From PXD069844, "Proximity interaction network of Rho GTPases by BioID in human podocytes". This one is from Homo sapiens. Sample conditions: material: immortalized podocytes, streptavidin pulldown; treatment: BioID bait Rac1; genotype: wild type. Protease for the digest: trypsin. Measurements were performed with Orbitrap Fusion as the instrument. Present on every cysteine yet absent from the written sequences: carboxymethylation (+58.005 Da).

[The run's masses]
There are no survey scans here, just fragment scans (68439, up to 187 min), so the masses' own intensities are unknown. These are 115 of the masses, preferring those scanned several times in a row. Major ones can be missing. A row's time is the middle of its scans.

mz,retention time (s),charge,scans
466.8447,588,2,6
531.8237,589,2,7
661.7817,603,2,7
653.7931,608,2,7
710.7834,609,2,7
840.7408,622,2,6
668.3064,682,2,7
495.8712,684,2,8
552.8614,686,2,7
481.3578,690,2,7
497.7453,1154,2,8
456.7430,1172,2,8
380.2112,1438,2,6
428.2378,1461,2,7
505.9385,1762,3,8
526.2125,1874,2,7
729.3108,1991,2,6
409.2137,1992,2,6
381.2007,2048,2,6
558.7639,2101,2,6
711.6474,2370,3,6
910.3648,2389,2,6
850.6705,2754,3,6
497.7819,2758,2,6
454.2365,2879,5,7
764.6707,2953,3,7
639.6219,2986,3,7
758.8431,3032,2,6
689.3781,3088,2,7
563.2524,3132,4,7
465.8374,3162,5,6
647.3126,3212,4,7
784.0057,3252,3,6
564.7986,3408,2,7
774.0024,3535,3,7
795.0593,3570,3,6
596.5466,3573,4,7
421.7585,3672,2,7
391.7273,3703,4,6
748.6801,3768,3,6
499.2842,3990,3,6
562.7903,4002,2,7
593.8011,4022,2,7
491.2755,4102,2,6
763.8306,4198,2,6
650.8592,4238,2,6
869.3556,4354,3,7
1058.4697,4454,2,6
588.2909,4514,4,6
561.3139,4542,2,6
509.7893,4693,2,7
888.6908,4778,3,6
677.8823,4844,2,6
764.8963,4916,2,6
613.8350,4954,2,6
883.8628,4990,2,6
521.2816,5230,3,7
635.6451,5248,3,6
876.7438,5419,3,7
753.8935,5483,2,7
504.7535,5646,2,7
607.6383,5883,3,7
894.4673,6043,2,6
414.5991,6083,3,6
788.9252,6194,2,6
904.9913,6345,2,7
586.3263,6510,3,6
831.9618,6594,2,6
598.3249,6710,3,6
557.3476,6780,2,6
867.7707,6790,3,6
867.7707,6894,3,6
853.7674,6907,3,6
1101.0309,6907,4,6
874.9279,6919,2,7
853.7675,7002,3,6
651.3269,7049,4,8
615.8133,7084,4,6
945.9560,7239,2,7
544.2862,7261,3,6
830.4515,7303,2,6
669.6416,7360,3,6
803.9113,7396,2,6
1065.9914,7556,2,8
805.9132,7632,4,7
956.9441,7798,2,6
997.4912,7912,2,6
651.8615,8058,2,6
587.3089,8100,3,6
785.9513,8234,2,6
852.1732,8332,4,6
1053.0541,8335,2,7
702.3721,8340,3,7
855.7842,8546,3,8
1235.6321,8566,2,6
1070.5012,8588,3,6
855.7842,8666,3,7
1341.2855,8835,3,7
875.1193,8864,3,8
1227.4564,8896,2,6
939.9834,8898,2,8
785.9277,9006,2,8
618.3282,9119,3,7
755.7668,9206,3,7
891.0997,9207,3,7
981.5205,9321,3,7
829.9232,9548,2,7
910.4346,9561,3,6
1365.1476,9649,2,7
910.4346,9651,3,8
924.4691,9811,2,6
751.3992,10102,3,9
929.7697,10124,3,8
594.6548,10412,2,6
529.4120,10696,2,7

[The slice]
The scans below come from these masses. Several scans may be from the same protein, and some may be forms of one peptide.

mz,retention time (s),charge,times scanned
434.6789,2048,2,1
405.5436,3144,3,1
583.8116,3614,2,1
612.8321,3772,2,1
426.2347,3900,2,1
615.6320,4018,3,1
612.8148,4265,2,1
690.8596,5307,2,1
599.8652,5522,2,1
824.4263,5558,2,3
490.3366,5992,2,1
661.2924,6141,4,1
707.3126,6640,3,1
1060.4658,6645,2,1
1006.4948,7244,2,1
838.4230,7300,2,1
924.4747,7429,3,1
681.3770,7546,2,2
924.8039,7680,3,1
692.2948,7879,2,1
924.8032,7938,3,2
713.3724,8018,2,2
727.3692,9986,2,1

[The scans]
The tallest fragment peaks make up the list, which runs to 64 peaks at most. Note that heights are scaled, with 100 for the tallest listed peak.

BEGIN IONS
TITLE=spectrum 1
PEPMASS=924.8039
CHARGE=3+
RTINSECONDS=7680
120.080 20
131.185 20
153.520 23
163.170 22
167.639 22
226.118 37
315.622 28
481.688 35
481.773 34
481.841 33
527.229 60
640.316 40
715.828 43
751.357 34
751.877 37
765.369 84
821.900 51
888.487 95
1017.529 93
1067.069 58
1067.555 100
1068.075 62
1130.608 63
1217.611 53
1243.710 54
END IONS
Peak annotations: 888.49 = y8 | 1017.53 = y9 | 765.37 = b16++ | 1130.61 = y10 | 527.23 = internal-PGAWD | 1067.07 = y21++ | 1243.71 = y11 | 1217.61 = y23++ | 821.90 = b17++ | 715.83 = b15++ | 640.32 = b6
Putative IDs:
1) LPGAWDPAAHQGGN[Deamidated]GVLLEGELIDVSR [very likely]
Protein: Arpin (ARPIN, Q7Z6K5)

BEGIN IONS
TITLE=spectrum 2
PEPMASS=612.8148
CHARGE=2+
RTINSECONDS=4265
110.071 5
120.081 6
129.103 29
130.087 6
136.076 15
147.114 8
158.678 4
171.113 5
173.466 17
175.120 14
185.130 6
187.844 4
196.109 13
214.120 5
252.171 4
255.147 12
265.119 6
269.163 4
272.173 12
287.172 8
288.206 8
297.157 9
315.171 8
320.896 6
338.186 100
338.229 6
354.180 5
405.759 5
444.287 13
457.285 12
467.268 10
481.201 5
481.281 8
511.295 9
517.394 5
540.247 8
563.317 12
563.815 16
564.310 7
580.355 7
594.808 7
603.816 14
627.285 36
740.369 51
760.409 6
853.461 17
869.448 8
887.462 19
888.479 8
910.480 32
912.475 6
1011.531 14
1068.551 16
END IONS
Peak annotations: 338.19 = y2 | 740.37 = y6 | 627.29 = y5 | 910.48 = y8 | 129.10 = a1 | 887.46 = b9 | 853.46 = y7 | 1068.55 = y10 | 136.08 = imm(Y) | 175.12 = y1 | 1011.53 = y9 | 603.82 = p-H2O++ | 196.11 = b2-H2O | 467.27 = b5-H2O | 297.16 = b3-H2O | 315.17 = b3 | 540.25 = y4 | 287.17 = a3 | 869.45 = b9-H2O | 580.36 = b6-H2O | 354.18 = b4-H2O | 214.12 = b2
Putative IDs:
1) [Formyl]-KGTGLLSSDYR [very likely]
Protein: Zinc finger CCCH-type antiviral protein 1 (ZC3HAV1, Q7Z2W4)

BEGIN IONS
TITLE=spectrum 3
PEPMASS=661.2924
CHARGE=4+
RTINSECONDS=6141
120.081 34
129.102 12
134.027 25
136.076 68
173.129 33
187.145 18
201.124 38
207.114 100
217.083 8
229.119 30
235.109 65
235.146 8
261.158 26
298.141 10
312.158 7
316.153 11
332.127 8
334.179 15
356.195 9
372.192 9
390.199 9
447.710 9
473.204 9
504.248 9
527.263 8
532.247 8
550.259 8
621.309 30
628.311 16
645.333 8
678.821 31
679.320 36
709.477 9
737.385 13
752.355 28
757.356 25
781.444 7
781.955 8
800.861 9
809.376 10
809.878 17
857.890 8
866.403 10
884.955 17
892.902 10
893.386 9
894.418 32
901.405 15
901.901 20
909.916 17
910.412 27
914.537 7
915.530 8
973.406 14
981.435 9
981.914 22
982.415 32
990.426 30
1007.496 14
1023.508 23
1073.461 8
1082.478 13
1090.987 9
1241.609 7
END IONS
Peak annotations: 207.11 = a2 | 136.08 = imm(Y) | 235.11 = b2 | 201.12 = internal-SI | 679.32 = y11++ M+1 | 120.08 = imm(F) | 173.13 = internal-SI-CO | 894.42 = y7 | 982.42 = y16-NH3++ M+1 | 678.82 = y11++ | 990.43 = y16++ | 229.12 = internal-VE | 621.31 = y10++ | 752.36 = y12++ | 910.41 = y15++ M+1 | 261.16 = y2 | 757.36 = y6 | 981.91 = y16-NH3++ | 901.90 = y15-NH3++ M+1 | 809.88 = y13++ M+1 | 909.92 = y15++ | 628.31 = y5 | 901.41 = y15-NH3++ | 334.18 = b3 | 1007.50 = y8 | 129.10 = y1-H2O | 316.15 = internal-VES | 298.14 = internal-VES-H2O | 809.38 = y13++ | 866.40 = y14++ | 893.39 = b8-H2O | 800.86 = y13-NH3++ | 981.44 = y16-H2O++ | 504.25 = y8++ | 447.71 = y7++ | 372.19 = y3-H2O | 390.20 = y3 | 217.08 = internal-ES | 857.89 = y14-NH3++ | 645.33 = b6-H2O | 532.25 = b5-H2O | 527.26 = y4 | 550.26 = b5 | 1241.61 = y10
Putative IDs:
1) AYVESICSNNFDSFLHETHENK [near certain]
Protein: Zinc finger CCCH-type antiviral protein 1 (ZC3HAV1, Q7Z2W4)

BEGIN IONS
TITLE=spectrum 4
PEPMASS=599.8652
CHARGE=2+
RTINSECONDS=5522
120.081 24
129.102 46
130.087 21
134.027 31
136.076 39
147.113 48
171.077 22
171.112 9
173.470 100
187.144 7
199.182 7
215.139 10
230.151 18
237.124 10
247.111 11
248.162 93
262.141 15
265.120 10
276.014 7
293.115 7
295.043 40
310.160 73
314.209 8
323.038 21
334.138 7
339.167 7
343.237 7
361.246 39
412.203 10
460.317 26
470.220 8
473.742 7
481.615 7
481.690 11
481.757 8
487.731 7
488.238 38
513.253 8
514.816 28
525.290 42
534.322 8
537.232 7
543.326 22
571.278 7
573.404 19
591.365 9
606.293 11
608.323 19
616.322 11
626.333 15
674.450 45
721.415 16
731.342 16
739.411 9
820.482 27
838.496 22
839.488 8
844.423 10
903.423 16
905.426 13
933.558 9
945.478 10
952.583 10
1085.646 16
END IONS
Peak annotations: 248.16 = y2 | 147.11 = y1 | 129.10 = y1-H2O | 674.45 = y6 | 525.29 = b3 | 361.25 = y3 | 514.82 = y7++ | 820.48 = b6-H2O | 460.32 = y4 | 838.50 = b6 | 543.33 = y8++ | 130.09 = y1-NH3 | 608.32 = b4-H2O | 573.40 = y5 | 230.15 = y2-H2O | 1085.65 = y8 | 721.42 = b5-H2O | 626.33 = b4 | 412.20 = internal-GK[Biotin] | 215.14 = internal-TI | 933.56 = b7-H2O | 591.37 = p-NH3++ | 171.11 = b2 | 739.41 = b5 | 314.21 = internal-TIV | 534.32 = y8-H2O++ | 513.25 = internal-GK[Biotin]T | 187.14 = internal-TI-CO | 343.24 = y3-H2O
Putative IDs:
1) LGK[Biotin]TIVITK [very likely]
Protein: Zinc finger matrin-type protein 2 (ZMAT2, Q96NC0)

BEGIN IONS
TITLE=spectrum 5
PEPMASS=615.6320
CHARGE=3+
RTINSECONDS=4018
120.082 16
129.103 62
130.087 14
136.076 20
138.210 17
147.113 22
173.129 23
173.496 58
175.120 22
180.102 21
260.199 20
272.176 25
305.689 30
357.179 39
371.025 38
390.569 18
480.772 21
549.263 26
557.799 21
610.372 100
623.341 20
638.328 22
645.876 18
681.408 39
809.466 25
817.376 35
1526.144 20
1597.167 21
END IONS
Peak annotations: 610.37 = y5 | 681.41 = y6 | 305.69 = y5++ | 272.18 = y2 | 809.47 = y7 | 175.12 = y1
Putative IDs:
1) LM[Oxidation]SENTEGSAQAPQLPR [very likely]
Protein: Mitogen-activated protein kinase kinase kinase kinase 5 (MAP4K5, Q9Y4K4)

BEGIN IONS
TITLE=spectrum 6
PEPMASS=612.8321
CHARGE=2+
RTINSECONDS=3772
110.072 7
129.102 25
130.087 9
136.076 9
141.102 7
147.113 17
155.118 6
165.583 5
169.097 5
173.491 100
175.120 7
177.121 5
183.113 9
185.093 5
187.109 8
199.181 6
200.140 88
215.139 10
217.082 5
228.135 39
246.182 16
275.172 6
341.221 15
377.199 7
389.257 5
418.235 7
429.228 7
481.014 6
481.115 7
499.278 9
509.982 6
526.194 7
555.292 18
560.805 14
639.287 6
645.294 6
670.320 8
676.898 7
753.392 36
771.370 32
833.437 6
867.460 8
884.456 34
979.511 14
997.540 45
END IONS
Peak annotations: 200.14 = a2 | 997.54 = y9 | 228.14 = b2 | 884.46 = y8 | 771.37 = y7 | 129.10 = y1-H2O | 555.29 = y5 | 147.11 = y1 | 246.18 = y2 | 341.22 = b3 | 215.14 = internal-LT | 499.28 = y9++ | 130.09 = y1-NH3 | 670.32 = y6 | 110.07 = imm(H) | 418.24 = y4 | 217.08 = internal-TD
Putative IDs:
1) NILLTDHGDVK [near certain]
Protein: Mitogen-activated protein kinase kinase kinase kinase 5 (MAP4K5, Q9Y4K4)

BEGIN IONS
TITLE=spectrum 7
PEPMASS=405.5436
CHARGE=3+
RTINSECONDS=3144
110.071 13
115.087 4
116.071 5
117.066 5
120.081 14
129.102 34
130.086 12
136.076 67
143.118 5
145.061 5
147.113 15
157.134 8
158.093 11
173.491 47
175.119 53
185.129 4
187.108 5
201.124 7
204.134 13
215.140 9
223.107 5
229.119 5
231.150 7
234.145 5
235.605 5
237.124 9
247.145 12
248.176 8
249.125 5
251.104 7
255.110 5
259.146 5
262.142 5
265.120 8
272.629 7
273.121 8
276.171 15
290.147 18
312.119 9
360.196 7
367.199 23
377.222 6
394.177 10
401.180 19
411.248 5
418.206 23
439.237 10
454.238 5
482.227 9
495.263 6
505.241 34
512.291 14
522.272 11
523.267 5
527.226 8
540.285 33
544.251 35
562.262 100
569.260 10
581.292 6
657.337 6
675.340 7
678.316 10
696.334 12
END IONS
Peak annotations: 562.26 = y5 | 136.08 = imm(Y) | 175.12 = y1 | 544.25 = y5-H2O | 505.24 = y4 | 540.29 = b4 | 418.21 = y3 | 401.18 = y3-NH3 | 290.15 = y2 | 276.17 = b2 | 120.08 = imm(F) | 512.29 = a4 | 522.27 = b4-H2O | 158.09 = y1-NH3 | 237.12 = internal-TY-CO | 273.12 = y2-NH3 | 248.18 = a2 | 265.12 = internal-TY | 675.34 = y6 | 272.63 = y5-H2O++ | 360.20 = b3-NH3 | 657.34 = y6-H2O | 377.22 = b3 | 145.06 = internal-GS | 454.24 = b8-H2O++ | 523.27 = b4-NH3 | 249.13 = internal-FT | 117.07 = internal-GS-CO | 259.15 = b2-NH3
Putative IDs:
1) KFTYLGSQDR [near certain]
Protein: Zinc finger CCCH-type antiviral protein 1 (ZC3HAV1, Q7Z2W4)

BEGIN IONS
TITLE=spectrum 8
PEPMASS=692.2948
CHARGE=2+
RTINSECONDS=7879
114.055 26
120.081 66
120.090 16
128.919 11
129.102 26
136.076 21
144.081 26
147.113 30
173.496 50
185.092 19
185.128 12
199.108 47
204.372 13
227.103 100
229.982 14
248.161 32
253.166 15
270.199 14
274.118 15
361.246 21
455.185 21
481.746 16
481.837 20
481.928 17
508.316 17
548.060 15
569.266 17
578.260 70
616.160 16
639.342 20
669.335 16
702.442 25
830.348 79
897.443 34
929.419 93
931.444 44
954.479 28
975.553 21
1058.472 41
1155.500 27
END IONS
Peak annotations: 227.10 = internal-PE | 929.42 = y7 | 830.35 = y6 | 578.26 = y9++ | 120.08 = imm(F) | 199.11 = internal-PE-CO | 1058.47 = y8 | 248.16 = y2 | 147.11 = y1 | 1155.50 = y9 | 114.06 = b1 | 129.10 = y1-H2O | 361.25 = y3 | 455.19 = b4 | 508.32 = y4 | 569.27 = y9-H2O++ | 669.34 = y5
Putative IDs:
1) [Acetyl]-ADPEVCCFITK [near certain]
Protein: Zinc finger CCCH-type antiviral protein 1 (ZC3HAV1, Q7Z2W4)

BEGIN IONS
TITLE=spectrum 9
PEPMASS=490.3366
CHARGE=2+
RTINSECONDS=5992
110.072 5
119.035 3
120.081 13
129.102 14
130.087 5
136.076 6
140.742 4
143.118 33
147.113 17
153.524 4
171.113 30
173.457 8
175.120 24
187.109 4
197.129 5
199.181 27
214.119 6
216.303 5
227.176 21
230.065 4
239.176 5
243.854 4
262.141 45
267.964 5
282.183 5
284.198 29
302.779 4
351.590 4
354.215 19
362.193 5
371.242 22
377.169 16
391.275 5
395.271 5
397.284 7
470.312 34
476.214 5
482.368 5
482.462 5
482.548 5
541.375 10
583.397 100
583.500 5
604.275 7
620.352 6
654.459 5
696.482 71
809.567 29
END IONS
Peak annotations: 583.40 = y5 | 696.48 = y6 | 470.31 = y4 | 143.12 = a2 | 171.11 = b2 | 809.57 = y7 | 284.20 = b3 | 199.18 = internal-II-CO | 175.12 = y1 | 371.24 = y3 | 227.18 = internal-II | 354.22 = y3-NH3 | 397.28 = b4 | 197.13 = internal-VP
Putative IDs:
1) AVIILVPVR [near certain]
Protein: Cysteine protease ATG4C (ATG4C, Q96DT6)

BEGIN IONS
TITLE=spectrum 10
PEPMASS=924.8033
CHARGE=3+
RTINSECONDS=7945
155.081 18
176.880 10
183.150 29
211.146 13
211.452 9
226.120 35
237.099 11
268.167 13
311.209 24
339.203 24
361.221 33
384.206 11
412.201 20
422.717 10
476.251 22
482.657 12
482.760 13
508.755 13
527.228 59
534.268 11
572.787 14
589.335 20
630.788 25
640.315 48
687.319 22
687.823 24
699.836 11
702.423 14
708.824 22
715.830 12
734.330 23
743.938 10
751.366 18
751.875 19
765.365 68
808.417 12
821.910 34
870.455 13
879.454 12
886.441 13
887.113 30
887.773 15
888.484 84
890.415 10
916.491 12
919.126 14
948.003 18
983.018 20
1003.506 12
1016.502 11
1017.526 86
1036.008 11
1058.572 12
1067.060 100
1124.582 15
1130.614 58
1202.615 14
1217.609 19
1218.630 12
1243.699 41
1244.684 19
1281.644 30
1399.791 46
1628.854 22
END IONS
The same precursor as scan 1, but 4 min later. Recurring here: scan 1's b16++, b17++, y8, y9, y10, y11, y21++ and y23++.
Peak annotations: 1067.06 = y21++ | 1017.53 = y9 | 888.48 = y8 | 765.37 = b16++ | 527.23 = internal-PGAWD | 1130.61 = y10 | 640.32 = b6 | 1399.79 = y13 | 1243.70 = y11 | 226.12 = internal-PGA | 821.91 = b17++ | 361.22 = y3 | 1281.64 = y25++ | 887.11 = y26+++ | 183.15 = a2 | 339.20 = b4 | 687.82 = b14++ M+1 | 311.21 = a4 | 687.32 = b14++ | 476.25 = y4 | 1628.85 = y16 | 589.34 = y5 | 412.20 = internal-PGAW | 983.02 = y19++ | 1217.61 = y23++ | 155.08 = internal-PG | 1124.58 = y22++ | 702.42 = y6 | 919.13 = p-NH3+++ | 572.79 = b11++ | 870.46 = y17-NH3++ | 211.15 = b2 | 508.76 = b10++ | 268.17 = b3 | 715.83 = b15++ | 879.45 = b9 | 1036.01 = b21++ | 1016.50 = b10
Putative IDs:
1) LPGAWDPAAHQGGN[Deamidated]GVLLEGELIDVSR [very likely]
Protein: Arpin (ARPIN, Q7Z6K5)

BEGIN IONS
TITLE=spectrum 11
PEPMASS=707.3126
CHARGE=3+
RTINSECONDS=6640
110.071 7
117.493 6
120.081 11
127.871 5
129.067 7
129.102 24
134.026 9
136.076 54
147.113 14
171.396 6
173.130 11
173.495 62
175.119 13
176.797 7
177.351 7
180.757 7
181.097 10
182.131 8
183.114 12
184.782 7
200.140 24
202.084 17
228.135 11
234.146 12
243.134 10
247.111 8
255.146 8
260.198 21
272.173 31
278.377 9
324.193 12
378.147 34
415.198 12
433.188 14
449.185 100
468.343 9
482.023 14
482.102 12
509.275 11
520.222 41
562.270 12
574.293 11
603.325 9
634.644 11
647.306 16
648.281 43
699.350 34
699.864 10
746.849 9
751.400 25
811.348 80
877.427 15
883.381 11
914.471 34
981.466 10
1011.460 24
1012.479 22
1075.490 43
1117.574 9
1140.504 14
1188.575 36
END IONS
Peak annotations: 811.35 = y6 | 136.08 = imm(Y) | 648.28 = y5 | 520.22 = y4 | 272.17 = y2 | 1011.46 = y8 | 202.08 = b2 | 1140.50 = y9 | 433.19 = y3 | 175.12 = y1 | 415.20 = b4 | 255.15 = y2-NH3
Putative IDs:
1) NSNVDSSYLESLYQSCPR [near certain]
Protein: Zinc finger CCCH-type antiviral protein 1 (ZC3HAV1, Q7Z2W4)

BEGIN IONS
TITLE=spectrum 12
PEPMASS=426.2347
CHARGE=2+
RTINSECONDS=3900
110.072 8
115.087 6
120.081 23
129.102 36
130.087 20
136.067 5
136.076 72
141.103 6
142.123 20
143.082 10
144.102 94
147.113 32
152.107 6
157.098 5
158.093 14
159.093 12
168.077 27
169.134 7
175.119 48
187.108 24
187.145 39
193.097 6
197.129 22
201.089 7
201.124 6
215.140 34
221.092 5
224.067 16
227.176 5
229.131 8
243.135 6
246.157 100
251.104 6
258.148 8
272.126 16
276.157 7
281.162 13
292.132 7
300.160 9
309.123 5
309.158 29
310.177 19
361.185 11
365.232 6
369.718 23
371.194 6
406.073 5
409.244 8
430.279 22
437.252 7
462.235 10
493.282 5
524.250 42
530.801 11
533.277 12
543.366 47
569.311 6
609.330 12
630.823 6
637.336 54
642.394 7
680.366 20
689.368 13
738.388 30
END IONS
Peak annotations: 246.16 = y2 | 136.08 = imm(Y) | 637.34 = y5 | 175.12 = y1 | 524.25 = y4 | 187.15 = a2 | 215.14 = b2 | 738.39 = y6 | 197.13 = b2-H2O | 158.09 = y1-NH3 | 361.19 = y3 | 229.13 = y2-NH3
Putative IDs:
1) LTIYDAR [near certain]
Protein: Myotubularin (MTM1, Q13496)

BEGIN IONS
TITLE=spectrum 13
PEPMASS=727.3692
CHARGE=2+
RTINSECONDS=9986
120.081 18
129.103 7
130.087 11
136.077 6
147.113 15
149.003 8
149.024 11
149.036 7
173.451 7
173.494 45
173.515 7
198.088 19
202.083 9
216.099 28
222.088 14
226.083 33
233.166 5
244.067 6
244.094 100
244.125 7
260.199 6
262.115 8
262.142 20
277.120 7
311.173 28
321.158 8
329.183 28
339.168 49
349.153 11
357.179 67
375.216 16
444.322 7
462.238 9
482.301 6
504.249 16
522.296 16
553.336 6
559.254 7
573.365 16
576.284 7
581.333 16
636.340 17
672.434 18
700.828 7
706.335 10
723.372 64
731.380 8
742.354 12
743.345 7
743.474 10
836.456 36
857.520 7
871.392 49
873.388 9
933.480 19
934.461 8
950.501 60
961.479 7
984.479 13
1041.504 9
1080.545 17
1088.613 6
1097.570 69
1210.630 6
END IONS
Peak annotations: 244.09 = b2 | 1097.57 = y9 | 357.18 = b3 | 723.37 = y6 | 950.50 = y8 | 339.17 = b3-H2O | 836.46 = y7 | 226.08 = b2-H2O | 216.10 = a2 | 329.18 = a3 | 262.14 = y2 | 933.48 = y8-NH3 | 120.08 = imm(F) | 636.34 = y5 | 1080.55 = y9-NH3 | 522.30 = y4 | 504.25 = b4 | 147.11 = y1 | 130.09 = y1-NH3 | 349.15 = internal-SNF | 202.08 = internal-SN | 462.24 = internal-FNLS | 731.38 = b6 | 129.10 = y1-H2O
Putative IDs:
1) [Formyl]-NTLFNLSNFLDK [very likely]
Protein: Phosphatidylinositol-binding clathrin assembly protein (PICALM, Q13492) (or a close relative)

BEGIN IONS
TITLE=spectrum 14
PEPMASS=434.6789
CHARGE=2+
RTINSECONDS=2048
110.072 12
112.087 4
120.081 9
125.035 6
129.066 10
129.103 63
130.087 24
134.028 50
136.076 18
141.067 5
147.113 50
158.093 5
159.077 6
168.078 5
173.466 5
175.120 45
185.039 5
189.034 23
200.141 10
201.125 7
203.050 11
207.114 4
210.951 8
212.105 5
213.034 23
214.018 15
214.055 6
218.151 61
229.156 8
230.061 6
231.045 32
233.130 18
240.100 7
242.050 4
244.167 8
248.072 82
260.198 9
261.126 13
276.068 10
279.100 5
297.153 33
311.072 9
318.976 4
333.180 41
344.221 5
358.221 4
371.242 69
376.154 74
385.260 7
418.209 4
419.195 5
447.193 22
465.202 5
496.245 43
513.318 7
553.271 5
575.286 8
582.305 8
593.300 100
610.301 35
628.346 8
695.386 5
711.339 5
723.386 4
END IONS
Peak annotations: 593.30 = y5 | 248.07 = a2 | 376.15 = internal-PYD | 129.10 = y1-H2O | 218.15 = y2 | 147.11 = y1 | 496.25 = y4 | 333.18 = y3 | 297.15 = y5++ | 130.09 = y1-NH3 | 447.19 = internal-PYDA | 136.08 = imm(Y) | 276.07 = b2 | 200.14 = y2-H2O | 575.29 = y5-H2O | 201.13 = y2-NH3
Putative IDs:
1) NCPYDAK [near certain]
Protein: Zinc finger CCCH-type antiviral protein 1 (ZC3HAV1, Q7Z2W4)

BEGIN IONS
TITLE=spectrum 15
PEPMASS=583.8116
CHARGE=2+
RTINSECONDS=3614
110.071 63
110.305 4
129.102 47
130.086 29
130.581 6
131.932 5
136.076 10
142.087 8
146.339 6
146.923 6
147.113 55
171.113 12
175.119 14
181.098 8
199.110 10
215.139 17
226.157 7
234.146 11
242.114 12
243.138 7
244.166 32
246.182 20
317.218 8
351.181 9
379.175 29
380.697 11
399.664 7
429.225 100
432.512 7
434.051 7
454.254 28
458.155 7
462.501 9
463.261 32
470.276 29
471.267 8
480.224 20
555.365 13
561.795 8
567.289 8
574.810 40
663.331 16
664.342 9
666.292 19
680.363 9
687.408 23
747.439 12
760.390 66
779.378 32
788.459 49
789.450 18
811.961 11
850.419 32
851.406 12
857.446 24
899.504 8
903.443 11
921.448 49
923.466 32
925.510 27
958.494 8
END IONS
Peak annotations: 110.07 = imm(H) | 147.11 = y1 | 788.46 = y8 | 921.45 = b9 | 129.10 = y1-H2O | 574.81 = p-H2O++ | 779.38 = b7 | 463.26 = y9++ | 850.42 = b8 | 379.18 = b3 | 130.09 = y1-NH3 | 454.25 = y9-H2O++ | 925.51 = y9 | 687.41 = y7 | 480.22 = b4 | 246.18 = y2 | 666.29 = b6 | 171.11 = internal-AV | 242.11 = b2 | 903.44 = b9-H2O | 351.18 = a3 | 317.22 = y3
Putative IDs:
1) [Formyl]-NVHTGELAAVK [very likely]
Protein: Mitogen-activated protein kinase kinase kinase kinase 5 (MAP4K5, Q9Y4K4)

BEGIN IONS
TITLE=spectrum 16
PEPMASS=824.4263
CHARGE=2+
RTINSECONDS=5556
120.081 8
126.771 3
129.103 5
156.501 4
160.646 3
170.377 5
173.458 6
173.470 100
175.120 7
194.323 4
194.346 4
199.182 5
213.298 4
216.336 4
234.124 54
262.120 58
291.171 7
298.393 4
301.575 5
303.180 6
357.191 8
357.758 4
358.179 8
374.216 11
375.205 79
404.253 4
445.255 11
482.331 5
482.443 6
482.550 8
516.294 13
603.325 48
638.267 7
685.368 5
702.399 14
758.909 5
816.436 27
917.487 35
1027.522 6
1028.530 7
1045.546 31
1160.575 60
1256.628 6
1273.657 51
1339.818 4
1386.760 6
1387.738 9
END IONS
Peak annotations: 375.21 = b3 | 1160.58 = y11 | 262.12 = b2 | 234.12 = a2 | 1273.66 = y12 | 603.33 = b5 | 917.49 = y9 | 1045.55 = b9 | 816.44 = y8 | 702.40 = y7 | 516.29 = y5 | 445.26 = y4 | 374.22 = y3 | 358.18 = b3-NH3 | 120.08 = imm(F) | 357.19 = b3-H2O | 175.12 = y1 | 1028.53 = y10-NH3 | 1386.76 = y13 | 1027.52 = b9-H2O | 303.18 = y2 | 1256.63 = b12-H2O | 685.37 = y7-NH3 | 758.91 = y14-NH3++
Putative IDs:
1) NFILDQTNVSAAAQR [near certain]
Protein: Heterogeneous nuclear ribonucleoprotein U (HNRNPU, Q00839)

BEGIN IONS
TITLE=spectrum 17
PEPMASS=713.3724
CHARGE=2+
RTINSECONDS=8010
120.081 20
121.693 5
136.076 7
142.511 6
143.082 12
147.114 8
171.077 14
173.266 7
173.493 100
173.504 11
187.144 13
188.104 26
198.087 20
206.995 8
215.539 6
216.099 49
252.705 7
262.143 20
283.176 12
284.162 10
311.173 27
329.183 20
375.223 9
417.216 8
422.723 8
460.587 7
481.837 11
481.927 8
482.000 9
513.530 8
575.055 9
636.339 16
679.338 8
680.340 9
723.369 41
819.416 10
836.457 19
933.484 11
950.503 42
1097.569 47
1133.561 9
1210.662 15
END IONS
Relative to scan 13, the neutral mass is about 27.99 Da lighter. Recurring here: scan 13's y1, y2, y5, y6, y7, y8 and y9. Shifted by that mass: that scan's b2 to 216.10, b3 to 329.18.
Peak annotations: 216.10 = b2 | 1097.57 = y9 | 950.50 = y8 | 723.37 = y6 | 311.17 = b3-H2O | 188.10 = a2 | 120.08 = imm(F) | 329.18 = b3 | 262.14 = y2 | 198.09 = b2-H2O | 836.46 = y7 | 636.34 = y5 | 1210.66 = y10 | 933.48 = y8-NH3 | 819.42 = y7-NH3 | 375.22 = y3 | 147.11 = y1
Putative IDs:
1) NTLFNLSNFLDK [near certain]
Protein: Phosphatidylinositol-binding clathrin assembly protein (PICALM, Q13492) (or a close relative)

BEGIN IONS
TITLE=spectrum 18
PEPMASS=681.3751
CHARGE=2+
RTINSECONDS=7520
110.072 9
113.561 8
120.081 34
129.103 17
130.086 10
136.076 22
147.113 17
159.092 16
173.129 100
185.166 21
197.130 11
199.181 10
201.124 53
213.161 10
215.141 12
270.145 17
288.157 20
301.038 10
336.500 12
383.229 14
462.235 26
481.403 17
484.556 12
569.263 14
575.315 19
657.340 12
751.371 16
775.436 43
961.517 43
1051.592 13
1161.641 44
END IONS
Peak annotations: 173.13 = a2 | 201.12 = b2 | 1161.64 = y10 | 961.52 = y8 | 775.44 = y7 | 462.24 = y4 | 288.16 = b3 | 575.32 = y5 | 270.15 = b3-H2O | 129.10 = y1-H2O | 147.11 = y1 | 159.09 = imm(W) | 383.23 = b4-H2O | 130.09 = y1-NH3
Putative IDs:
1) TVSLWSLINSNK [near certain]
Protein: Myotubularin (MTM1, Q13496)

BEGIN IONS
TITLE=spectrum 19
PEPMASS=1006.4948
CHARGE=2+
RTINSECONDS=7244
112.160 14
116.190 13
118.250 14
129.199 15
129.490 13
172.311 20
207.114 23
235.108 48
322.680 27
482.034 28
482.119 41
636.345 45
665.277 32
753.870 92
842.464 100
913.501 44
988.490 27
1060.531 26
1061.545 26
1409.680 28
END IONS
Peak annotations: 842.46 = y8 | 753.87 = y13++ | 235.11 = b2 | 913.50 = y9 | 665.28 = internal-PYWM[Oxidation]A | 1409.68 = y12 | 1060.53 = y10 | 207.11 = a2
Putative IDs:
1) SFIGTPYWM[Oxidation]APEVAAVEK [very likely]
Protein: Mitogen-activated protein kinase kinase kinase kinase 5 (MAP4K5, Q9Y4K4)

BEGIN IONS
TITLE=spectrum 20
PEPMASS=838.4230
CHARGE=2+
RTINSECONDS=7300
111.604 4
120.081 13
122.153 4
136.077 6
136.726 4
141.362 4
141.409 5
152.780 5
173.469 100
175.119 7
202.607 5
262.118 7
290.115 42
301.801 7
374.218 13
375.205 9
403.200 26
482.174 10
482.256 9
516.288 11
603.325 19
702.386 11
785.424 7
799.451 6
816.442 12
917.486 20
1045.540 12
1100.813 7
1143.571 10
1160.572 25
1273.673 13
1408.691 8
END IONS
Relative to scan 16, the neutral mass is about 27.99 Da heavier. The peaks in common include scan 16's y1, y3, y7, y8, y9 and y12. Moved by the same mass: that scan's b2 to 290.12, b3 to 403.20.
Peak annotations: 290.12 = b2 | 403.20 = b3 | 1160.57 = b10 | 917.49 = y9 | 603.33 = y6 | 1273.67 = y12 | 120.08 = imm(F) | 374.22 = y3 | 1045.54 = y10 | 816.44 = y8 | 516.29 = b4 | 702.39 = y7 | 375.21 = a3 | 175.12 = y1 | 262.12 = a2
Putative IDs:
1) [Formyl]-NFILDQTNVSAAAQR [very likely]
Protein: Heterogeneous nuclear ribonucleoprotein U (HNRNPU, Q00839)

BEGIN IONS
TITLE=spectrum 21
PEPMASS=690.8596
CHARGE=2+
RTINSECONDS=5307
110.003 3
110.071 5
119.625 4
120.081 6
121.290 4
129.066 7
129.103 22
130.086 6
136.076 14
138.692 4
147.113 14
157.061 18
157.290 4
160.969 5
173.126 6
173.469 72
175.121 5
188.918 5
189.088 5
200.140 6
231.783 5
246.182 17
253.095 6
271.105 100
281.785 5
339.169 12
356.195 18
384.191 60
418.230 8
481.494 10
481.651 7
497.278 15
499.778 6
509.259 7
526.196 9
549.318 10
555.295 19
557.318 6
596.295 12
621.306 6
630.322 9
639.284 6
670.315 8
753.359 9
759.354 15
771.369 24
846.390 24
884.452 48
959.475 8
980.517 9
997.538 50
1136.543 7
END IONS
Against scan 6, this peptide measures about 156.06 Da heavier. The peaks in common include that scan's y1, y2, y4, y5, y6, y7, y8 and y9. Shifted by that mass: that scan's b2 to 384.19 (b4 here), b3 to 497.28 (b5 here).
Peak annotations: 271.11 = b3 | 384.19 = b4 | 997.54 = y9 | 884.45 = y8 | 771.37 = y7 | 129.10 = y1-H2O | 555.30 = y5 | 157.06 = b2 | 356.20 = a4 | 246.18 = y2 | 497.28 = b5 | 147.11 = y1 | 753.36 = y7-H2O | 980.52 = y9-NH3 | 418.23 = y4 | 670.32 = y6 | 129.07 = a2 | 253.10 = b3-H2O | 130.09 = y1-NH3 | 110.07 = imm(H)
Putative IDs:
1) [Formyl]-GANILLTDHGDVK [very likely]
Protein: Mitogen-activated protein kinase kinase kinase kinase 5 (MAP4K5, Q9Y4K4)

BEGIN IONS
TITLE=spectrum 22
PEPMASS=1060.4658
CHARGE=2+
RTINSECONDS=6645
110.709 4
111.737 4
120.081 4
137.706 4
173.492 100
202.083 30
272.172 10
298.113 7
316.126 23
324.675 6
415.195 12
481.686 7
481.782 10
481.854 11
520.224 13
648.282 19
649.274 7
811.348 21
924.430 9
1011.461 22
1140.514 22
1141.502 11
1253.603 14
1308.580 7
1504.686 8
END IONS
The same neutral mass as scan 11, in a different charge state and at about the same time. Shared peaks include scan 11's b2, b4, y2, y4, y5, y6, y8 and y9.
Peak annotations: 202.08 = b2 | 316.13 = b3 | 1011.46 = y8 | 1140.51 = y9 | 811.35 = y6 | 648.28 = y5 | 1253.60 = y10 | 520.22 = y4 | 415.20 = b4 | 272.17 = y2 | 924.43 = y7 | 298.11 = b3-H2O
Putative IDs:
1) NSNVDSSYLESLYQSCPR [near certain]
Protein: Zinc finger CCCH-type antiviral protein 1 (ZC3HAV1, Q7Z2W4)

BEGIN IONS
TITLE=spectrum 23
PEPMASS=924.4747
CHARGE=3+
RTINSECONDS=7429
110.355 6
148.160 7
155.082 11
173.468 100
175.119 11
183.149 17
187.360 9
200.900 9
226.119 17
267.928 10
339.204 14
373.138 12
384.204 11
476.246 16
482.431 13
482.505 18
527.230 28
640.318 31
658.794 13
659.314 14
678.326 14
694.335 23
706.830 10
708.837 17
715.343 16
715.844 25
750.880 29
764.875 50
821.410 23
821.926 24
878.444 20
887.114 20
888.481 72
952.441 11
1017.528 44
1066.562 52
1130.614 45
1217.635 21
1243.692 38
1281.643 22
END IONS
Compared with scan 10, this peptide measures about 0.99 Da lighter. Shared peaks include scan 10's b4, b6, y4, y8, y9, y10 and y11. Moved by the same mass, divided by the ion's charge: scan 10's b15++ to 715.34, b16++ to 764.88, b17++ to 821.41, y21++ to 1066.56.
Peak annotations: 888.48 = y8 | 1066.56 = y21++ | 764.88 = b16++ | 1130.61 = y10 | 1017.53 = y9 | 1243.69 = y11 | 640.32 = b6 | 527.23 = internal-PGAWD | 715.84 = b15++ M+1 | 821.41 = b17++ | 183.15 = a2 | 226.12 = internal-PGA | 476.25 = y4 | 715.34 = b15++ | 339.20 = b4 | 155.08 = internal-PG | 175.12 = y1 | 706.83 = b15-NH3++
Putative IDs:
1) LPGAWDPAAHQGGNGVLLEGELIDVSR [very likely]
Protein: Arpin (ARPIN, Q7Z6K5)

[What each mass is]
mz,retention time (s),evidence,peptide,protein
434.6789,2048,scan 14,NCPYDAK,ZC3HAV1
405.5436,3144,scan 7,KFTYLGSQDR,ZC3HAV1
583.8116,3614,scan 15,[Formyl]-NVHTGELAAVK,MAP4K5
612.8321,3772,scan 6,NILLTDHGDVK,MAP4K5
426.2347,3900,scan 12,LTIYDAR,MTM1
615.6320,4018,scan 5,LM[Oxidation]SENTEGSAQAPQLPR,MAP4K5
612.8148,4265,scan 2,[Formyl]-KGTGLLSSDYR,ZC3HAV1
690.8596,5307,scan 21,[Formyl]-GANILLTDHGDVK,MAP4K5
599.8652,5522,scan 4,LGK[Biotin]TIVITK,ZMAT2
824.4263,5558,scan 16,NFILDQTNVSAAAQR,HNRNPU
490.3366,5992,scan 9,AVIILVPVR,ATG4C
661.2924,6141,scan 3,AYVESICSNNFDSFLHETHENK,ZC3HAV1
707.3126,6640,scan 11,NSNVDSSYLESLYQSCPR,ZC3HAV1
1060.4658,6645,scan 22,NSNVDSSYLESLYQSCPR,ZC3HAV1
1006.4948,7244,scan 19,SFIGTPYWM[Oxidation]APEVAAVEK,MAP4K5
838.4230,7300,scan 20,[Formyl]-NFILDQTNVSAAAQR,HNRNPU
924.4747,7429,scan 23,LPGAWDPAAHQGGNGVLLEGELIDVSR,ARPIN
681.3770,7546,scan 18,TVSLWSLINSNK,MTM1
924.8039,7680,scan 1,LPGAWDPAAHQGGN[Deamidated]GVLLEGELIDVSR,ARPIN
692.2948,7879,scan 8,[Acetyl]-ADPEVCCFITK,ZC3HAV1
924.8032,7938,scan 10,LPGAWDPAAHQGGN[Deamidated]GVLLEGELIDVSR,ARPIN
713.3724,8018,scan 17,NTLFNLSNFLDK,PICALM (or a close relative)
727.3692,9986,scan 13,[Formyl]-NTLFNLSNFLDK,PICALM (or a close relative)

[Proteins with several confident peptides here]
- Scans 2, 3, 7, 8, 11, 14 and 22: 6 peptides of Zinc finger CCCH-type antiviral protein 1 (ZC3HAV1, Q7Z2W4). These scans cover residues 2-12, 296-305, 401-411, 630-647, 792-813 and 830-836 of its 902 residues.
- Scans 5, 6, 15, 19 and 21: 5 peptides of Mitogen-activated protein kinase kinase kinase kinase 5 (MAP4K5, Q9Y4K4). These scans cover residues 39-49, 143-155, 174-191 and 455-471 of its 846 residues.
- Scans 12 and 18: 2 peptides of Myotubularin (MTM1, Q13496). These scans cover residues 274-280 and 495-506 of its 603 residues.